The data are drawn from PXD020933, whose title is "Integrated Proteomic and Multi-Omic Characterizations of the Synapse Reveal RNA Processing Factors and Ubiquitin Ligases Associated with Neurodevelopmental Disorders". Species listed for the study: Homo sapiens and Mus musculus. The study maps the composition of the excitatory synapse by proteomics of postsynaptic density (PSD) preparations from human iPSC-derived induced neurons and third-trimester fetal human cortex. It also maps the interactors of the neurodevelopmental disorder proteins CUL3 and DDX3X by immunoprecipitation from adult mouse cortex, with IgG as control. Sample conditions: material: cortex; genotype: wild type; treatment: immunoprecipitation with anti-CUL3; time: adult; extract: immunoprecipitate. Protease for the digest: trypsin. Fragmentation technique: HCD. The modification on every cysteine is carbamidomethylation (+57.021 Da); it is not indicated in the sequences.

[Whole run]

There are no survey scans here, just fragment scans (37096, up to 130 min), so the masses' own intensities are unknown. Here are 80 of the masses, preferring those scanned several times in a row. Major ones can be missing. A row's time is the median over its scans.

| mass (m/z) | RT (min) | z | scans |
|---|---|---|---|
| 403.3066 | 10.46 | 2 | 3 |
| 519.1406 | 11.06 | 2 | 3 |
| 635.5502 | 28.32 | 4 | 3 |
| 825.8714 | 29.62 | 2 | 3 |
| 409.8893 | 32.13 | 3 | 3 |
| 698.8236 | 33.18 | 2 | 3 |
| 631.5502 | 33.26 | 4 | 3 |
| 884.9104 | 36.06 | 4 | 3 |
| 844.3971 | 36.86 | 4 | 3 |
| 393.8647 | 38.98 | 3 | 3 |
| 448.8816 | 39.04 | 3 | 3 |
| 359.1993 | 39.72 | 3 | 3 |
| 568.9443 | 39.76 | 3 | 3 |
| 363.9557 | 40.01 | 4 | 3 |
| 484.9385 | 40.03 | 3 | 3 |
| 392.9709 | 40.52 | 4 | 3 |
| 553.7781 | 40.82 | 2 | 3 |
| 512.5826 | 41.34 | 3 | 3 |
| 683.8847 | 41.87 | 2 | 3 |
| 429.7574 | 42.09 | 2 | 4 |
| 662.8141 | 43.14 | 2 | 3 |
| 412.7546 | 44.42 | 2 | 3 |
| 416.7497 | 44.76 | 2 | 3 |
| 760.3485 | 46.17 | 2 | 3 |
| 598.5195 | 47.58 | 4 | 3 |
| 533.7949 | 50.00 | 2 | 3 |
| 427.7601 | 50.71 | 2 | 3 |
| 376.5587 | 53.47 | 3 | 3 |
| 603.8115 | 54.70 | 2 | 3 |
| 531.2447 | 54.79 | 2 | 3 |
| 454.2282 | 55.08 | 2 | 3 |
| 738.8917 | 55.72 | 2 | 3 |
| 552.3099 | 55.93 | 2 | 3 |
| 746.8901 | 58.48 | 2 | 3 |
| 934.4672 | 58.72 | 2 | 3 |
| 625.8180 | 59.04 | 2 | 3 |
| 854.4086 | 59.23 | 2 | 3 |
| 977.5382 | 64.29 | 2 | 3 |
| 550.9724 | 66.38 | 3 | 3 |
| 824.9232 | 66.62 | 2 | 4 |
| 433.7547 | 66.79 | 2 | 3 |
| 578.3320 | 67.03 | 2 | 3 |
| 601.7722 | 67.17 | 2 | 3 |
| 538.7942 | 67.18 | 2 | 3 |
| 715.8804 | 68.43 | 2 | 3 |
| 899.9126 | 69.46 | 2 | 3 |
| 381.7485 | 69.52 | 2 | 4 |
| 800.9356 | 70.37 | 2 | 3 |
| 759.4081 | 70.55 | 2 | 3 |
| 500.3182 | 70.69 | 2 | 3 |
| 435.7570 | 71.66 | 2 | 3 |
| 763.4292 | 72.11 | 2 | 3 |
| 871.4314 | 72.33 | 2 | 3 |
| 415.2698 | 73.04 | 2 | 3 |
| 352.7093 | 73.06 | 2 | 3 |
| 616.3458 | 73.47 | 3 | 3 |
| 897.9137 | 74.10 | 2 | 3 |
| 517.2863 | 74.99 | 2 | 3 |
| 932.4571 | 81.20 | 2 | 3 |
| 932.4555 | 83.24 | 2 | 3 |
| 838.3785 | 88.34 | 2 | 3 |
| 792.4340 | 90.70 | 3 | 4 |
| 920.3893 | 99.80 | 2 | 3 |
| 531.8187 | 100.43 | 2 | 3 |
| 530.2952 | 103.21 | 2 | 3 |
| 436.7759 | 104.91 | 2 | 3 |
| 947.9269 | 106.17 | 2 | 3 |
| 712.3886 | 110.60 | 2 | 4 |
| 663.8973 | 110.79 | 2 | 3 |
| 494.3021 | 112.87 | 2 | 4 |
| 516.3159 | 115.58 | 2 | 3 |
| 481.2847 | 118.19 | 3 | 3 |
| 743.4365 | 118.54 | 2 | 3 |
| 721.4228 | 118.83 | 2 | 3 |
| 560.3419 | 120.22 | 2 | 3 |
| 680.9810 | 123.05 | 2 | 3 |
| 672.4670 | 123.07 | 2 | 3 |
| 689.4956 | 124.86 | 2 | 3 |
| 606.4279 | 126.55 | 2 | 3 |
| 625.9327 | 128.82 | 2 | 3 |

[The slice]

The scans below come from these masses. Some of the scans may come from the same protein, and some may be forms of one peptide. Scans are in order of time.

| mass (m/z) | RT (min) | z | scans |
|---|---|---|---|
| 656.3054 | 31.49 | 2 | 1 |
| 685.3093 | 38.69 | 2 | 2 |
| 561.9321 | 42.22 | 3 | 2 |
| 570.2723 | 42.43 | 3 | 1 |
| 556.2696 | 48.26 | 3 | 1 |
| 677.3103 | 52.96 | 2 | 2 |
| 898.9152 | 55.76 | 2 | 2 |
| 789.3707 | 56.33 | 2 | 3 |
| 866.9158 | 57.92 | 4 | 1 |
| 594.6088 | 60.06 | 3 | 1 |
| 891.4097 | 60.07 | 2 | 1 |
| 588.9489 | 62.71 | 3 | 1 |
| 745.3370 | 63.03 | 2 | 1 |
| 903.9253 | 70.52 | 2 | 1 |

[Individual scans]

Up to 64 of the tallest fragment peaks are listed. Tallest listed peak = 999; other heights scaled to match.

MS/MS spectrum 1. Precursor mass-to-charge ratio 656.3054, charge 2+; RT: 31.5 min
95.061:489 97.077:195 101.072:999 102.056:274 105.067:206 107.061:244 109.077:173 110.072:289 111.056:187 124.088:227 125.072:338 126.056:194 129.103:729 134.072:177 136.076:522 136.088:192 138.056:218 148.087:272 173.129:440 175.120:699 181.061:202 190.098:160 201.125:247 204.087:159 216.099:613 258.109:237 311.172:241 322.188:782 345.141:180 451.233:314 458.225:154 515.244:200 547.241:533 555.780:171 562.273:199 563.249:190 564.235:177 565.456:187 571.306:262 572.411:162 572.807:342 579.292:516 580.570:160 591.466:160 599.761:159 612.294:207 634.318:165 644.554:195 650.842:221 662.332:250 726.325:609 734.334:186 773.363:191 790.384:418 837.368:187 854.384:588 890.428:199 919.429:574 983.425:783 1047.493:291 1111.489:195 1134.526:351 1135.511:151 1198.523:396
Peak assignments: 175.120: y1 +R; 322.188: y2 +F; 451.233: y3 +E; 579.292: y4 +Q; 726.325: y5 +M(+15.99); 854.384: y6 +Q; 983.425: y7 +E; 1111.489: y8 +Q; 1198.523: y9 +S; 599.761: y9++; 201.125: b2 +IS; 458.225: b4 +QE; 662.332: y5-CH4SO; 790.384: y6-CH4SO; 837.368: y6-NH3; 919.429: y7-CH4SO; 1047.493: y8-CH4SO; 547.241: y8-H2O++; 1134.526: y9-CH4SO; 311.172: b3-H2O; 173.129: a2; 345.141: internal SQE; 101.072: Q immonium; 102.056: E immonium
Proposed sequence: ISQEQM(+15.99)QEFR
Probability correct: 0.99
Runners-up: nothing close

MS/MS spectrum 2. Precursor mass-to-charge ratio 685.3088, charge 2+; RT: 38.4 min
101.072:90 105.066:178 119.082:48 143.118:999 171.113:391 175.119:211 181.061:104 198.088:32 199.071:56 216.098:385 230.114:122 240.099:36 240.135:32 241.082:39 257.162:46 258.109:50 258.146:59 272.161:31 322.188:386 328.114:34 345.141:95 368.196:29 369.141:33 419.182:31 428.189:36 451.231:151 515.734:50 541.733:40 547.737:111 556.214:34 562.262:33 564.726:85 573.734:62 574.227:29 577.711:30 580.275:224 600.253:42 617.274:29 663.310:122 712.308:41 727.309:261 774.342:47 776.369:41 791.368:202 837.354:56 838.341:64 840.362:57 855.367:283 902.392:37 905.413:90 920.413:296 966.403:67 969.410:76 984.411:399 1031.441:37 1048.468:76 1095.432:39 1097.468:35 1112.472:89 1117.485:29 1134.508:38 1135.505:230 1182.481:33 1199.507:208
Against scan 1, this peptide measures about 58.01 Da heavier. The peaks in common include scan 1's y1, y2 and y3.
Peak assignments: 175.119: y1 +R; 322.188: y2 +F; 451.231: y3 +E; 580.275: y4 +Q(+0.98); 727.309: y5 +M(+15.99); 855.367: y6 +Q; 428.189: y6++; 984.411: y7 +E; 1112.472: y8 +Q; 1199.507: y9 +S; 600.253: y9++; 171.113: b2 +GI; 258.146: b3 +S; 562.262: y4-H2O; 663.310: y5-CH4SO; 791.368: y6-CH4SO; 837.354: y6-H2O; 838.341: y6-NH3; 419.182: y6-H2O++; 920.413: y7-CH4SO; 966.403: y7-H2O; 1048.468: y8-CH4SO; 547.737: y8-H2O++; 1135.505: y9-CH4SO; 1182.481: y9-NH3; 240.135: b3-H2O; 368.196: b4-H2O; 143.118: a2; 198.088: internal SQ-H2O; 216.098: internal SQ; 230.114: internal QE-CO; 240.099: internal QE-H2O; 258.109: internal QE; 345.141: internal SQE; 101.072: Q immonium
Proposed sequence: GISQEQM(+15.99)Q(+0.98)EFR
Probability correct: 0.99
Runners-up: nothing close

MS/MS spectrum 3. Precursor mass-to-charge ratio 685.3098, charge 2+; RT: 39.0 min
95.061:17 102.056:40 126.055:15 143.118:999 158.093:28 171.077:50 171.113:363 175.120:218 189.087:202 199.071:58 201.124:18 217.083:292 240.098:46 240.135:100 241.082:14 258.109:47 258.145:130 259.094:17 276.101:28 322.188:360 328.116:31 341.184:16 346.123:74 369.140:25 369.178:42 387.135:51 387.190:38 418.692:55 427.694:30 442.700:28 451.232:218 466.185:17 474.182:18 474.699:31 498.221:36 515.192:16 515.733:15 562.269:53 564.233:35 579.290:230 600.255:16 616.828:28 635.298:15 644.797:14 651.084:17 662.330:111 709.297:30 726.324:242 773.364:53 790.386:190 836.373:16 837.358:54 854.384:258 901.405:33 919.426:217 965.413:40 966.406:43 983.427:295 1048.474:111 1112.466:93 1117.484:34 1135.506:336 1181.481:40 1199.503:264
Same precursor as scan 2. A modification may sit on another residue here, which would move the fragments between the two sites. The peaks in common include scan 2's b2, b3, y1, y2, y3, y8, y9 and y9++.
Peak assignments: 175.120: y1 +R; 322.188: y2 +F; 451.232: y3 +E; 579.290: y4 +Q; 726.324: y5 +M(+15.99); 854.384: y6 +Q; 427.694: y6++; 983.427: y7 +E; 1112.466: y8 +Q(+0.98); 1199.503: y9 +S; 600.255: y9++; 171.113: b2 +GI; 258.145: b3 +S; 387.190: b4 +Q(+0.98); 158.093: y1-NH3; 562.269: y4-NH3; 662.330: y5-CH4SO; 709.297: y5-NH3; 790.386: y6-CH4SO; 836.373: y6-H2O; 837.358: y6-NH3; 418.692: y6-H2O++; 919.426: y7-CH4SO; 965.413: y7-H2O; 966.406: y7-NH3; 1048.474: y8-CH4SO; 1135.506: y9-CH4SO; 1181.481: y9-H2O; 240.135: b3-H2O; 369.178: b4-H2O; 498.221: b5-H2O; 143.118: a2; 189.087: internal SQ(+0.98)-CO; 199.071: internal SQ(+0.98)-H2O; 201.124: internal IS; 217.083: internal SQ(+0.98); 240.098: internal EQ-H2O; 241.082: internal Q(+0.98)E-H2O; 258.109: internal EQ; 259.094: internal Q(+0.98)E; 276.101: internal QM(+15.99); 328.116: internal SQ(+0.98)E-H2O; 346.123: internal SQ(+0.98)E; 474.182: internal SQ(+0.98)EQ; 102.056: E immonium
Proposed sequence: GISQ(+0.98)EQM(+15.99)QEFR
Probability correct: 0.99
Runners-up: nothing close

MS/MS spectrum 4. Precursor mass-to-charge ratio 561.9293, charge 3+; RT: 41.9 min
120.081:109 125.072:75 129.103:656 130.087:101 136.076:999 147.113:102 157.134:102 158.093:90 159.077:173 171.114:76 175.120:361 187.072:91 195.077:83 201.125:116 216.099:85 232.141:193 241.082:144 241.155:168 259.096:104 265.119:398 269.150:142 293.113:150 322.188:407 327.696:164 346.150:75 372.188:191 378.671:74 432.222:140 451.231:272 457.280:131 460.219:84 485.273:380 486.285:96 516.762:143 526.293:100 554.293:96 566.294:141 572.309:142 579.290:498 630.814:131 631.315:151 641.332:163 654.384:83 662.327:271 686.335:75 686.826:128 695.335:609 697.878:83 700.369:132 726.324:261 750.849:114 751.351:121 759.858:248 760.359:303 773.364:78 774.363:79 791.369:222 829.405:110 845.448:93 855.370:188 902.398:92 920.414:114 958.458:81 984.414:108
Compared with scan 3, the neutral mass is about 314.16 Da heavier. Recurring here: scan 3's y1, y2, y3, y4 and y5. Moved by the same mass: scan 3's b2 to 485.273 (b5 here), b3 to 572.309 (b6 here).
Peak assignments: 175.120: y1 +R; 322.188: y2 +F; 451.231: y3 +E; 579.290: y4 +Q; 726.324: y5 +M(+15.99); 855.370: y6 +Q(+0.98); 984.414: y7 +E; 187.072: b2 +DA; 372.188: b4 +KG; 485.273: b5 +I; 572.309: b6 +S; 700.369: b7 +Q; 829.405: b8 +E; 958.458: b9 +Q(+0.98); 158.093: y1-NH3; 662.327: y5-CH4SO; 791.369: y6-CH4SO; 920.414: y7-CH4SO; 554.293: b6-H2O; 159.077: a2; 457.280: a5; 120.081: F immonium
Proposed sequence: DAKGISQEQ(+0.98)M(+15.99)QEFR
Probability correct: 0.99
Runners-up: nothing close

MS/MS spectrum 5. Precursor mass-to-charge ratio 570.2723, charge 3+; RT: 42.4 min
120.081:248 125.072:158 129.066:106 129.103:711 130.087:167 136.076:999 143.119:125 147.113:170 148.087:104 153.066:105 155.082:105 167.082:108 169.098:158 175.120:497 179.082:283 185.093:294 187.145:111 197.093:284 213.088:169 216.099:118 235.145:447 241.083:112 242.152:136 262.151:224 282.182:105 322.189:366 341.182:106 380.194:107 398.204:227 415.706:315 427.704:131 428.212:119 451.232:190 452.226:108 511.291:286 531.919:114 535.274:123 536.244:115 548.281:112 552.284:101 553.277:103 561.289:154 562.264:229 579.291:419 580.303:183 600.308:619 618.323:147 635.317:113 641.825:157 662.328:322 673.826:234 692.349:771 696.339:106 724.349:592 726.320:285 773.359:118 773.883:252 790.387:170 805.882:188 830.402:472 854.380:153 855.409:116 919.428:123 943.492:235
Against scan 4, this peptide measures about 25.03 Da heavier. Shared peaks include that scan's y1, y2, y3, y4 and y5.
Peak assignments: 175.120: y1 +R; 322.189: y2 +F; 451.232: y3 +E; 579.291: y4 +Q; 726.320: y5 +M(+15.99); 854.380: y6 +Q; 213.088: b2 +(+26.02)-DA; 341.182: b3 +K; 398.204: b4 +G; 511.291: b5 +I; 855.409: b8 +SQE; 428.212: b8++; 562.264: y4-NH3; 662.328: y5-CH4SO; 790.387: y6-CH4SO; 919.428: y7-CH4SO; 380.194: b4-H2O; 580.303: b6-H2O; 185.093: a2; 120.081: F immonium
Proposed sequence: (+26.02)-DAKGISQEQM(+15.99)QEFR
Probability correct: 0.90
Runners-up: nothing close

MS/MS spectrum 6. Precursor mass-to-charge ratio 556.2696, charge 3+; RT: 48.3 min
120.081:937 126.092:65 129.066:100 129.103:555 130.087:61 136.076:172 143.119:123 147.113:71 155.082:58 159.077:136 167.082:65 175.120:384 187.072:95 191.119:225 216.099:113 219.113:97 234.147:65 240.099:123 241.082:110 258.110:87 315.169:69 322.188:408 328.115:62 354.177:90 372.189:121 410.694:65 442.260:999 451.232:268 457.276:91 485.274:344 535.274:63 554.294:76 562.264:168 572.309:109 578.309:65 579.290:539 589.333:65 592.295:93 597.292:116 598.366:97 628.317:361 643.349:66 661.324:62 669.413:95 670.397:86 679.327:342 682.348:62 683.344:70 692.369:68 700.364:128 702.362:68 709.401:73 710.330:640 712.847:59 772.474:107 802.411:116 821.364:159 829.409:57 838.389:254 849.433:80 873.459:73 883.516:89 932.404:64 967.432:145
Compared with scan 4, this peptide measures about 16.98 Da lighter. Shared peaks include that scan's b5, b6, b7, b8, y1, y2, y3 and y4. Moved by the same mass: that scan's y6 to 838.389, y7 to 967.432.
Peak assignments: 175.120: y1 +R; 322.188: y2 +F; 451.232: y3 +E; 579.290: y4 +Q; 710.330: y5 +M; 838.389: y6 +Q; 967.432: y7 +E; 187.072: b2 +DA; 315.169: b3 +K; 372.189: b4 +G; 485.274: b5 +I; 572.309: b6 +S; 700.364: b7 +Q; 829.409: b8 +E; 562.264: y4-NH3; 821.364: y6-NH3; 410.694: y6-H2O++; 354.177: b4-H2O; 554.294: b6-H2O; 682.348: b7-H2O; 683.344: b7-NH3; 159.077: a2; 457.276: a5; 216.099: internal SQ; 240.099: internal QE-H2O; 258.110: internal QE; 120.081: F immonium
Proposed sequence: DAKGISQEQMQEFR
Probability correct: 0.99
Runners-up: nothing close

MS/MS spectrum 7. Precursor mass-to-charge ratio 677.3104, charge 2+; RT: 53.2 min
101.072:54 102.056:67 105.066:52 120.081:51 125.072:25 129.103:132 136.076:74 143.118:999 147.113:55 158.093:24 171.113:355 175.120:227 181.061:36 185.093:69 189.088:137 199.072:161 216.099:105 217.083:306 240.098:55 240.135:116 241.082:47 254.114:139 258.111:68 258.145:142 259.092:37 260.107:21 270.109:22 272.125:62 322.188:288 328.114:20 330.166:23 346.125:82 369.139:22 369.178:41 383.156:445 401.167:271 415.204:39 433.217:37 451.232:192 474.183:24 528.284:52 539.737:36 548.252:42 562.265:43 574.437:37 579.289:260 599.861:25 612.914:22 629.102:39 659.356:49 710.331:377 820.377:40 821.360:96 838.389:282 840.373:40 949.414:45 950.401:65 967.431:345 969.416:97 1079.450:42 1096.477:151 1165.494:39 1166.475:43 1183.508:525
Compared with scan 2, this peptide measures about 16.00 Da lighter. The peaks in common include that scan's b2, b3, y1, y2 and y3. Moved by the same mass: that scan's y8 to 1096.477, y9 to 1183.508.
Peak assignments: 175.120: y1 +R; 322.188: y2 +F; 451.232: y3 +E; 579.289: y4 +Q; 710.331: y5 +M; 838.389: y6 +Q; 967.431: y7 +E; 1096.477: y8 +Q(+0.98); 1183.508: y9 +S; 171.113: b2 +GI; 258.145: b3 +S; 158.093: y1-NH3; 433.217: y3-H2O; 562.265: y4-NH3; 820.377: y6-H2O; 821.360: y6-NH3; 949.414: y7-H2O; 950.401: y7-NH3; 1079.450: y8-NH3; 539.737: y8-H2O++; 1165.494: y9-H2O; 1166.475: y9-NH3; 240.135: b3-H2O; 369.178: b4-H2O; 143.118: a2; 189.088: internal SQ(+0.98)-CO; 199.072: internal SQ(+0.98)-H2O; 217.083: internal SQ(+0.98); 240.098: internal EQ-H2O; 241.082: internal Q(+0.98)E-H2O; 258.111: internal EQ; 259.092: internal Q(+0.98)E; 260.107: internal QM; 328.114: internal SQ(+0.98)E-H2O; 330.166: internal ISQ(+0.98); 346.125: internal SQ(+0.98)E; 474.183: internal SQ(+0.98)EQ; 101.072: Q immonium; 102.056: E immonium; 120.081: F immonium
Proposed sequence: GISQ(+0.98)EQMQEFR
Probability correct: 0.99
Runners-up: nothing close

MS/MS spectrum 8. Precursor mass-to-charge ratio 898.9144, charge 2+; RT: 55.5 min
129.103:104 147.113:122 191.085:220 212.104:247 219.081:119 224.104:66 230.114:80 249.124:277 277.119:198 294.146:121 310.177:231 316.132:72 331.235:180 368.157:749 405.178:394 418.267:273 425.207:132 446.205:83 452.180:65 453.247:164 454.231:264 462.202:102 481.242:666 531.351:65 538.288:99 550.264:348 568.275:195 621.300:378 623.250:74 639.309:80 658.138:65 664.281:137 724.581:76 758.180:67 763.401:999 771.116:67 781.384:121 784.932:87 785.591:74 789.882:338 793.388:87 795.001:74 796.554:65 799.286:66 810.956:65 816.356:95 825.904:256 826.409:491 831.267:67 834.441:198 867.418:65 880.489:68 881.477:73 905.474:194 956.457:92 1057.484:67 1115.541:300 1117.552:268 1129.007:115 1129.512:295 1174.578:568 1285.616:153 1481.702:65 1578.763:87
Peak assignments: -
Proposed sequence: unknown

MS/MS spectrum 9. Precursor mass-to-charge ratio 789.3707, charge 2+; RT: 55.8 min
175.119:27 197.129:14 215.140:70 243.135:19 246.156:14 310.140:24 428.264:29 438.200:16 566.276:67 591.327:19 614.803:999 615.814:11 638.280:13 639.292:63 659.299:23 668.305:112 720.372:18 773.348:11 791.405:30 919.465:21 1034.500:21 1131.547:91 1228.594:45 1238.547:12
Peak assignments: 175.119: y1 +R; 246.156: y2 +A; 1238.547: y10; 668.305: y11++ +P; 243.135: b2 +EL; 659.299: y11-H2O++; 215.140: a2
Proposed sequence: ELPP(+15.99)DQAEYCIAR
Probability correct: 0.35
Runners-up: nothing close

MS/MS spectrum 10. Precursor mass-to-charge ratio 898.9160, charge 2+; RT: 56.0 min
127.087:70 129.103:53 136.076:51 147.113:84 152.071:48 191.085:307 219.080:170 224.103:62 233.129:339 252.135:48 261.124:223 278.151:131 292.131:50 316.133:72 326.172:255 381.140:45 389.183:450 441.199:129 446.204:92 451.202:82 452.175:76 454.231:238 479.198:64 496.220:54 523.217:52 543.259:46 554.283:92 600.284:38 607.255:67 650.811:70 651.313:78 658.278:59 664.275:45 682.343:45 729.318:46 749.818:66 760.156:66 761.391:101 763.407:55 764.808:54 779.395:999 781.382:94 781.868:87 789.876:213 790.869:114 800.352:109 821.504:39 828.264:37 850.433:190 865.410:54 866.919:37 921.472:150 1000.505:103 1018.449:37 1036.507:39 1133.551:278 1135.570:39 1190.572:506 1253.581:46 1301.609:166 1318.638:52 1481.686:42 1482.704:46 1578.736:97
Peak assignments: -
Proposed sequence: unknown

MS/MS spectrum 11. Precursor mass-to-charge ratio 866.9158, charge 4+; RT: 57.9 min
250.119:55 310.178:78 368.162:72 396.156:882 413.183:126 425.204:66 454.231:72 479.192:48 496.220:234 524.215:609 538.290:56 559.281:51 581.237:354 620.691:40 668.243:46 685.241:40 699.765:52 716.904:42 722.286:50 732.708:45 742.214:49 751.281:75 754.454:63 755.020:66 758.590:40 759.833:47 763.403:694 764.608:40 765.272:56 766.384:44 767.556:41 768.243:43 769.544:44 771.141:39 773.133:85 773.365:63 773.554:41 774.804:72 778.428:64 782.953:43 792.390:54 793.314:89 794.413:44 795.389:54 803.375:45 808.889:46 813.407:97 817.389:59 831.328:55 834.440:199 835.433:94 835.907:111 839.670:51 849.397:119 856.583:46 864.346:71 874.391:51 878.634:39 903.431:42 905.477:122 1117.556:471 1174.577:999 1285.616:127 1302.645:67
Peak assignments: 310.178: y2 +YK; 425.204: y3 +D; 538.290: y4 +L; 763.403: y7 +PGA; 834.440: y8 +A; 905.477: y9 +A; 1117.556: y11 +PD; 559.281: y11++; 1174.577: y12 +G; 1302.645: y13 +Q; 1285.616: y13-NH3; 773.365: y15-NH3++; 808.889: y16-NH3++; 454.231: internal PGALD
Proposed sequence: RELPPDQAEYCIARMAPYQGPDAAPGALDYK with an M+1 precursor
Probability correct: 0.70
Runners-up: RELPPDQ(+0.98)AEYCIARMAPYQGPDAAPGALDYK (0.15)
The 1 Da shift has two readings: isotope or deamidation.

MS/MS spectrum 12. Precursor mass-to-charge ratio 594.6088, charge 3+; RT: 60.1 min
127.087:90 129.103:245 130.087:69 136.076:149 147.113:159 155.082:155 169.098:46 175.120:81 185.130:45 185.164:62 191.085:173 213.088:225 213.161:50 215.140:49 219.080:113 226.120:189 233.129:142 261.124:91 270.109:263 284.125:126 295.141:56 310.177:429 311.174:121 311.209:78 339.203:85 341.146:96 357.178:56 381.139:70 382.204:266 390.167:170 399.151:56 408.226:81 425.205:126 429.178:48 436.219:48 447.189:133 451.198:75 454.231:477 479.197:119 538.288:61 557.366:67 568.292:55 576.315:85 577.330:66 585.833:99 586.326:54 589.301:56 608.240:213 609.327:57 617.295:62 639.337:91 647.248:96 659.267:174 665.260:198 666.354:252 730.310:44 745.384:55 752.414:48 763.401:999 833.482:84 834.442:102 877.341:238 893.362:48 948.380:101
Peak assignments: 147.113: y1 +K; 310.177: y2 +Y; 425.205: y3 +D; 538.288: y4 +L; 609.327: y5 +A; 666.354: y6 +G; 763.401: y7 +P; 382.204: y7++; 834.442: y8 +A; 219.080: b2 +M(+15.99)A; 479.197: b4 +PY; 608.240: b5 +Q(+0.98); 665.260: b6 +G; 877.341: b8 +PD; 948.380: b9 +A; 129.103: y1-H2O; 130.087: y1-NH3; 745.384: y7-H2O; 155.082: b2-CH4SO; 647.248: b6-H2O; 191.085: a2; 169.098: internal AP; 185.130: internal AL; 213.088: internal PD; 226.120: internal APG; 233.129: internal PY-CO; 261.124: internal PY; 270.109: internal GPD; 284.125: internal Q(+0.98)GP; 339.203: internal PGAL; 341.146: internal GPDA; 357.178: internal GALD; 390.167: internal PYQ(+0.98); 399.151: internal Q(+0.98)GPD; 447.189: internal PYQ(+0.98)G; 454.231: internal PGALD; 617.295: internal PGALDY; 659.267: internal PYQ(+0.98)GPD; 136.076: Y immonium
Proposed sequence: M(+15.99)APYQ(+0.98)GPDAAPGALDYK
Probability correct: 0.98
Runners-up: nothing close

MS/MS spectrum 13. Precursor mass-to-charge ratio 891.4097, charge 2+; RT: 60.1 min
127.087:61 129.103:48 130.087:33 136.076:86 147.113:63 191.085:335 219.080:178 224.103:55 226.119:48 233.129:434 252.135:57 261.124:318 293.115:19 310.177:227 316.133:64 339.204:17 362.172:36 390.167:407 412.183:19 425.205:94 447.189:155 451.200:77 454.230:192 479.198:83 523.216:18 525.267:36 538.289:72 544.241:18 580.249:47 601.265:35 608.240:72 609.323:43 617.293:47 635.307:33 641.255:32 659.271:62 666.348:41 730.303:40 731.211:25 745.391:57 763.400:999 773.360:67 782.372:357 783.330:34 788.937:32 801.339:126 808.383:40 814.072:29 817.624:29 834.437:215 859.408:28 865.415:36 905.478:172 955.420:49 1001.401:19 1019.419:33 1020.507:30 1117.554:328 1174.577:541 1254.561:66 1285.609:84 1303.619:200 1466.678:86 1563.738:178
The same neutral mass as scan 12, in a different charge state and at about the same time. The peaks in common include that scan's y1, y2, y3, y4, y5, y6, y7 and y8.
Peak assignments: 147.113: y1 +K; 310.177: y2 +Y; 425.205: y3 +D; 538.289: y4 +L; 609.323: y5 +A; 666.348: y6 +G; 763.400: y7 +P; 834.437: y8 +A; 905.478: y9 +A; 1020.507: y10 +D; 1117.554: y11 +P; 1174.577: y12 +G; 1303.619: y13 +Q(+0.98); 1466.678: y14 +Y; 1563.738: y15 +P; 782.372: y15++; 219.080: b2 +M(+15.99)A; 316.133: b3 +P; 479.198: b4 +Y; 608.240: b5 +Q(+0.98); 1019.419: b10; 129.103: y1-H2O; 130.087: y1-NH3; 745.391: y7-H2O; 1285.609: y13-H2O; 773.360: y15-H2O++; 252.135: b3-CH4SO; 544.241: b5-CH4SO; 601.265: b6-CH4SO; 955.420: b10-CH4SO; 1001.401: b10-H2O; 191.085: a2; 451.200: a4; 580.249: a5; 859.408: p-CH4SO++; 226.119: internal APG; 233.129: internal PY-CO; 261.124: internal PY; 293.115: internal YQ(+0.98); 339.204: internal PGAL; 390.167: internal PYQ(+0.98); 447.189: internal PYQ(+0.98)G; 454.230: internal PGALD; 617.293: internal PGALDY; 659.271: internal PYQ(+0.98)GPD; 136.076: Y immonium
Proposed sequence: M(+15.99)APYQ(+0.98)GPDAAPGALDYK
Probability correct: 0.99
Runners-up: nothing close

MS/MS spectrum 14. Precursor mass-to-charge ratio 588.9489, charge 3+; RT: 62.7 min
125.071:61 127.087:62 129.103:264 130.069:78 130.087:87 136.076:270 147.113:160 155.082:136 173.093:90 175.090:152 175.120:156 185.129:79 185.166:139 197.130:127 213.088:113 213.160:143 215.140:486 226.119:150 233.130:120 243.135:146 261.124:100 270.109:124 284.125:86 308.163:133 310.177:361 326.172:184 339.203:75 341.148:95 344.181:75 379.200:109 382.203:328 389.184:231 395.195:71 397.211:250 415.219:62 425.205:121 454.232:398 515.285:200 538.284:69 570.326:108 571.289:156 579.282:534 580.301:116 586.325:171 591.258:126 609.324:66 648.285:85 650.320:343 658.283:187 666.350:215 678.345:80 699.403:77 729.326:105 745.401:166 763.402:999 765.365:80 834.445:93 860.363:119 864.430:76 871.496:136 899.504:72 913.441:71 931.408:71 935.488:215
Relative to scan 12, the neutral mass is about 16.98 Da lighter. Recurring here: scan 12's y2, y3, y4, y5, y6, y7, y7++ and y8. Shifted by that mass: scan 12's b5 to 591.258, b6 to 648.285, b8 to 860.363, b9 to 931.408.
Peak assignments: 147.113: y1 +K; 310.177: y2 +Y; 425.205: y3 +D; 538.284: y4 +L; 609.324: y5 +A; 666.350: y6 +G; 763.402: y7 +P; 382.203: y7++; 834.445: y8 +A; 591.258: b5; 648.285: b6 +G; 860.363: b8 +PD; 931.408: b9 +A; 129.103: y1-H2O; 130.087: y1-NH3; 745.401: y7-H2O; 579.282: y12-NH3++; 175.090: a2; 226.119: internal APG; 270.109: internal GPD; 284.125: internal PDA; 339.203: internal PGAL; 341.148: internal GPDA; 389.184: internal PYQ; 454.232: internal PGALD; 658.283: internal PYQGPD; 136.076: Y immonium
Proposed sequence: MAPYQGPDAAPGALDYK
Probability correct: 0.99
Runners-up: nothing close
Likely interfering peptide: EITALAPSTM(+15.99)K/2 at m/z 589.31, with 243.135: b2; 344.181: b3; 395.195: y3; 415.219: b4; 650.320: y6; 935.488: y9

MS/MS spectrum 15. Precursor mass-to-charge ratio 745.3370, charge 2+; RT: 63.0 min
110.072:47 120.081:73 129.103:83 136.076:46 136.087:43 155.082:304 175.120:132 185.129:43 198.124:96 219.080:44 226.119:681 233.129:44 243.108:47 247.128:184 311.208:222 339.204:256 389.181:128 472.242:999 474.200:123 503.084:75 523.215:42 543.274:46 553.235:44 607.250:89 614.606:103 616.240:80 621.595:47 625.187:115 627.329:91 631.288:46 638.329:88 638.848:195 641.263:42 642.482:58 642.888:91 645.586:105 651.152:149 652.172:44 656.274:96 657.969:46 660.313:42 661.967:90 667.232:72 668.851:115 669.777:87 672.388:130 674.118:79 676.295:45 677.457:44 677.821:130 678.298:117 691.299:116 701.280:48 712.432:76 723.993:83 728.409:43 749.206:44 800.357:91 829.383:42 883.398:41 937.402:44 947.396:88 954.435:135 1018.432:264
Peak assignments: 247.128: y2 +LD; 472.242: y5 +PGA; 543.274: y6 +A; 883.398: y10; 219.080: b2 +M(+15.99)A; 607.250: b5 +PYQ; 947.396: b9; 1018.432: b10 +A; 155.082: b2-CH4SO; 954.435: b10-CH4SO; 226.119: internal APG; 339.204: internal PGAL; 389.181: internal PYQ; 136.076: Y immonium
Proposed sequence: M(+15.99)APYQGPDAAPGALD
Probability correct: 0.60
Runners-up: MAP(+15.99)YQGPDAAPGALD (0.05)
The doubt is over which residue is modified.

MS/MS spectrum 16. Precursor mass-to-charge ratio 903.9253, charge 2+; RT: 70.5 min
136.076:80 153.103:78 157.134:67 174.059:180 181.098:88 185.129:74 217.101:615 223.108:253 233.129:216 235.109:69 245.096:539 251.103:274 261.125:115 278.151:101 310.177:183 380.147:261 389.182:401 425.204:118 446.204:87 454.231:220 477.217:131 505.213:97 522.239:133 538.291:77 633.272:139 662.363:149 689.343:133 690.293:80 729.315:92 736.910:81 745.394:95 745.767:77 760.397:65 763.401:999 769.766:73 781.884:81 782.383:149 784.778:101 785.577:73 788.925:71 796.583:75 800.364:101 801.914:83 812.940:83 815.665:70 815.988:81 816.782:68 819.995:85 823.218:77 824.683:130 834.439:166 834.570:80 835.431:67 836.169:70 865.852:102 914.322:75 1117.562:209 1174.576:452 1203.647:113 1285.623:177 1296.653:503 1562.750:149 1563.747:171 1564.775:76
Relative to scan 13, the neutral mass is about 25.03 Da heavier. Recurring here: that scan's y2, y3, y4, y7, y8, y11 and y12. Moved by the same mass: scan 13's b5 to 633.272.
Peak assignments: 310.177: y2 +YK; 425.204: y3 +D; 538.291: y4 +L; 763.401: y7 +PGA; 834.439: y8 +A; 1117.562: y11 +PDA; 1174.576: y12 +G; 1562.750: y15 +PYQ; 781.884: y15++; 174.059: b1 +(+26.02)-M(+15.99); 245.096: b2 +A; 505.213: b4 +PY; 633.272: b5 +Q; 690.293: b6 +G; 745.394: y7-H2O; 181.098: b2-CH4SO; 278.151: b3-CH4SO; 217.101: a2; 477.217: a4; 157.134: internal AL-CO; 185.129: internal AL; 233.129: internal PY-CO; 261.125: internal PY; 389.182: internal PYQ; 446.204: internal PYQG; 454.231: internal PGALD; 136.076: Y immonium; 782.383: y15++ M+1; 1563.747: y15 M+1
Proposed sequence: (+26.02)-M(+15.99)APYQGPDAAPGALDYK
Probability correct: 0.90
Runners-up: nothing close

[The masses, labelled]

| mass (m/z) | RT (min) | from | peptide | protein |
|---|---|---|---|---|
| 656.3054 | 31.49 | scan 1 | ISQEQM(+15.99)QEFR | Actn4 |
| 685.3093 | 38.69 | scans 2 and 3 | GISQ(+0.98)EQM(+15.99)QEFR | Actn4 |
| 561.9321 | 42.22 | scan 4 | DAKGISQEQ(+0.98)M(+15.99)QEFR | Actn4 |
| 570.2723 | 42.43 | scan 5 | (+26.02)-DAKGISQEQM(+15.99)QEFR | Actn4 |
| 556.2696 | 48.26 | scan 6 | DAKGISQEQMQEFR | Actn4 |
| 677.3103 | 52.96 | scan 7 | GISQ(+0.98)EQMQEFR | Actn4 |
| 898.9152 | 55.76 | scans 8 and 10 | no label | - |
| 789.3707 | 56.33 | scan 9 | ELPP(+15.99)DQAEYCIAR (only a guess) | Actn4 (or a close relative), if the peptide is right |
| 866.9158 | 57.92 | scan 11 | RELPPDQAEYCIARMAPYQGPDAAPGALDYK with an M+1 precursor (uncertain) | Actn4 |
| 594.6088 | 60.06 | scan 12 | M(+15.99)APYQ(+0.98)GPDAAPGALDYK | Actn4 |
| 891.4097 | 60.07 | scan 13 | M(+15.99)APYQ(+0.98)GPDAAPGALDYK | Actn4 |
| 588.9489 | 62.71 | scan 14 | MAPYQGPDAAPGALDYK | Actn4 |
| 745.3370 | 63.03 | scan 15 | M(+15.99)APYQGPDAAPGALD (uncertain) | Actn4, if the peptide is right |
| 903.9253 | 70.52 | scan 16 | (+26.02)-M(+15.99)APYQGPDAAPGALDYK | Actn4 |

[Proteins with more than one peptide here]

- Scans 1, 2, 3, 4, 5, 6, 7, 11, 12, 13, 14 and 16: 5 peptides of Alpha-actinin-4 (Actn4, P57780). These scans cover residues 759-772 and 870-900 of its 912 residues. Scans 9 and 15 may belong here too.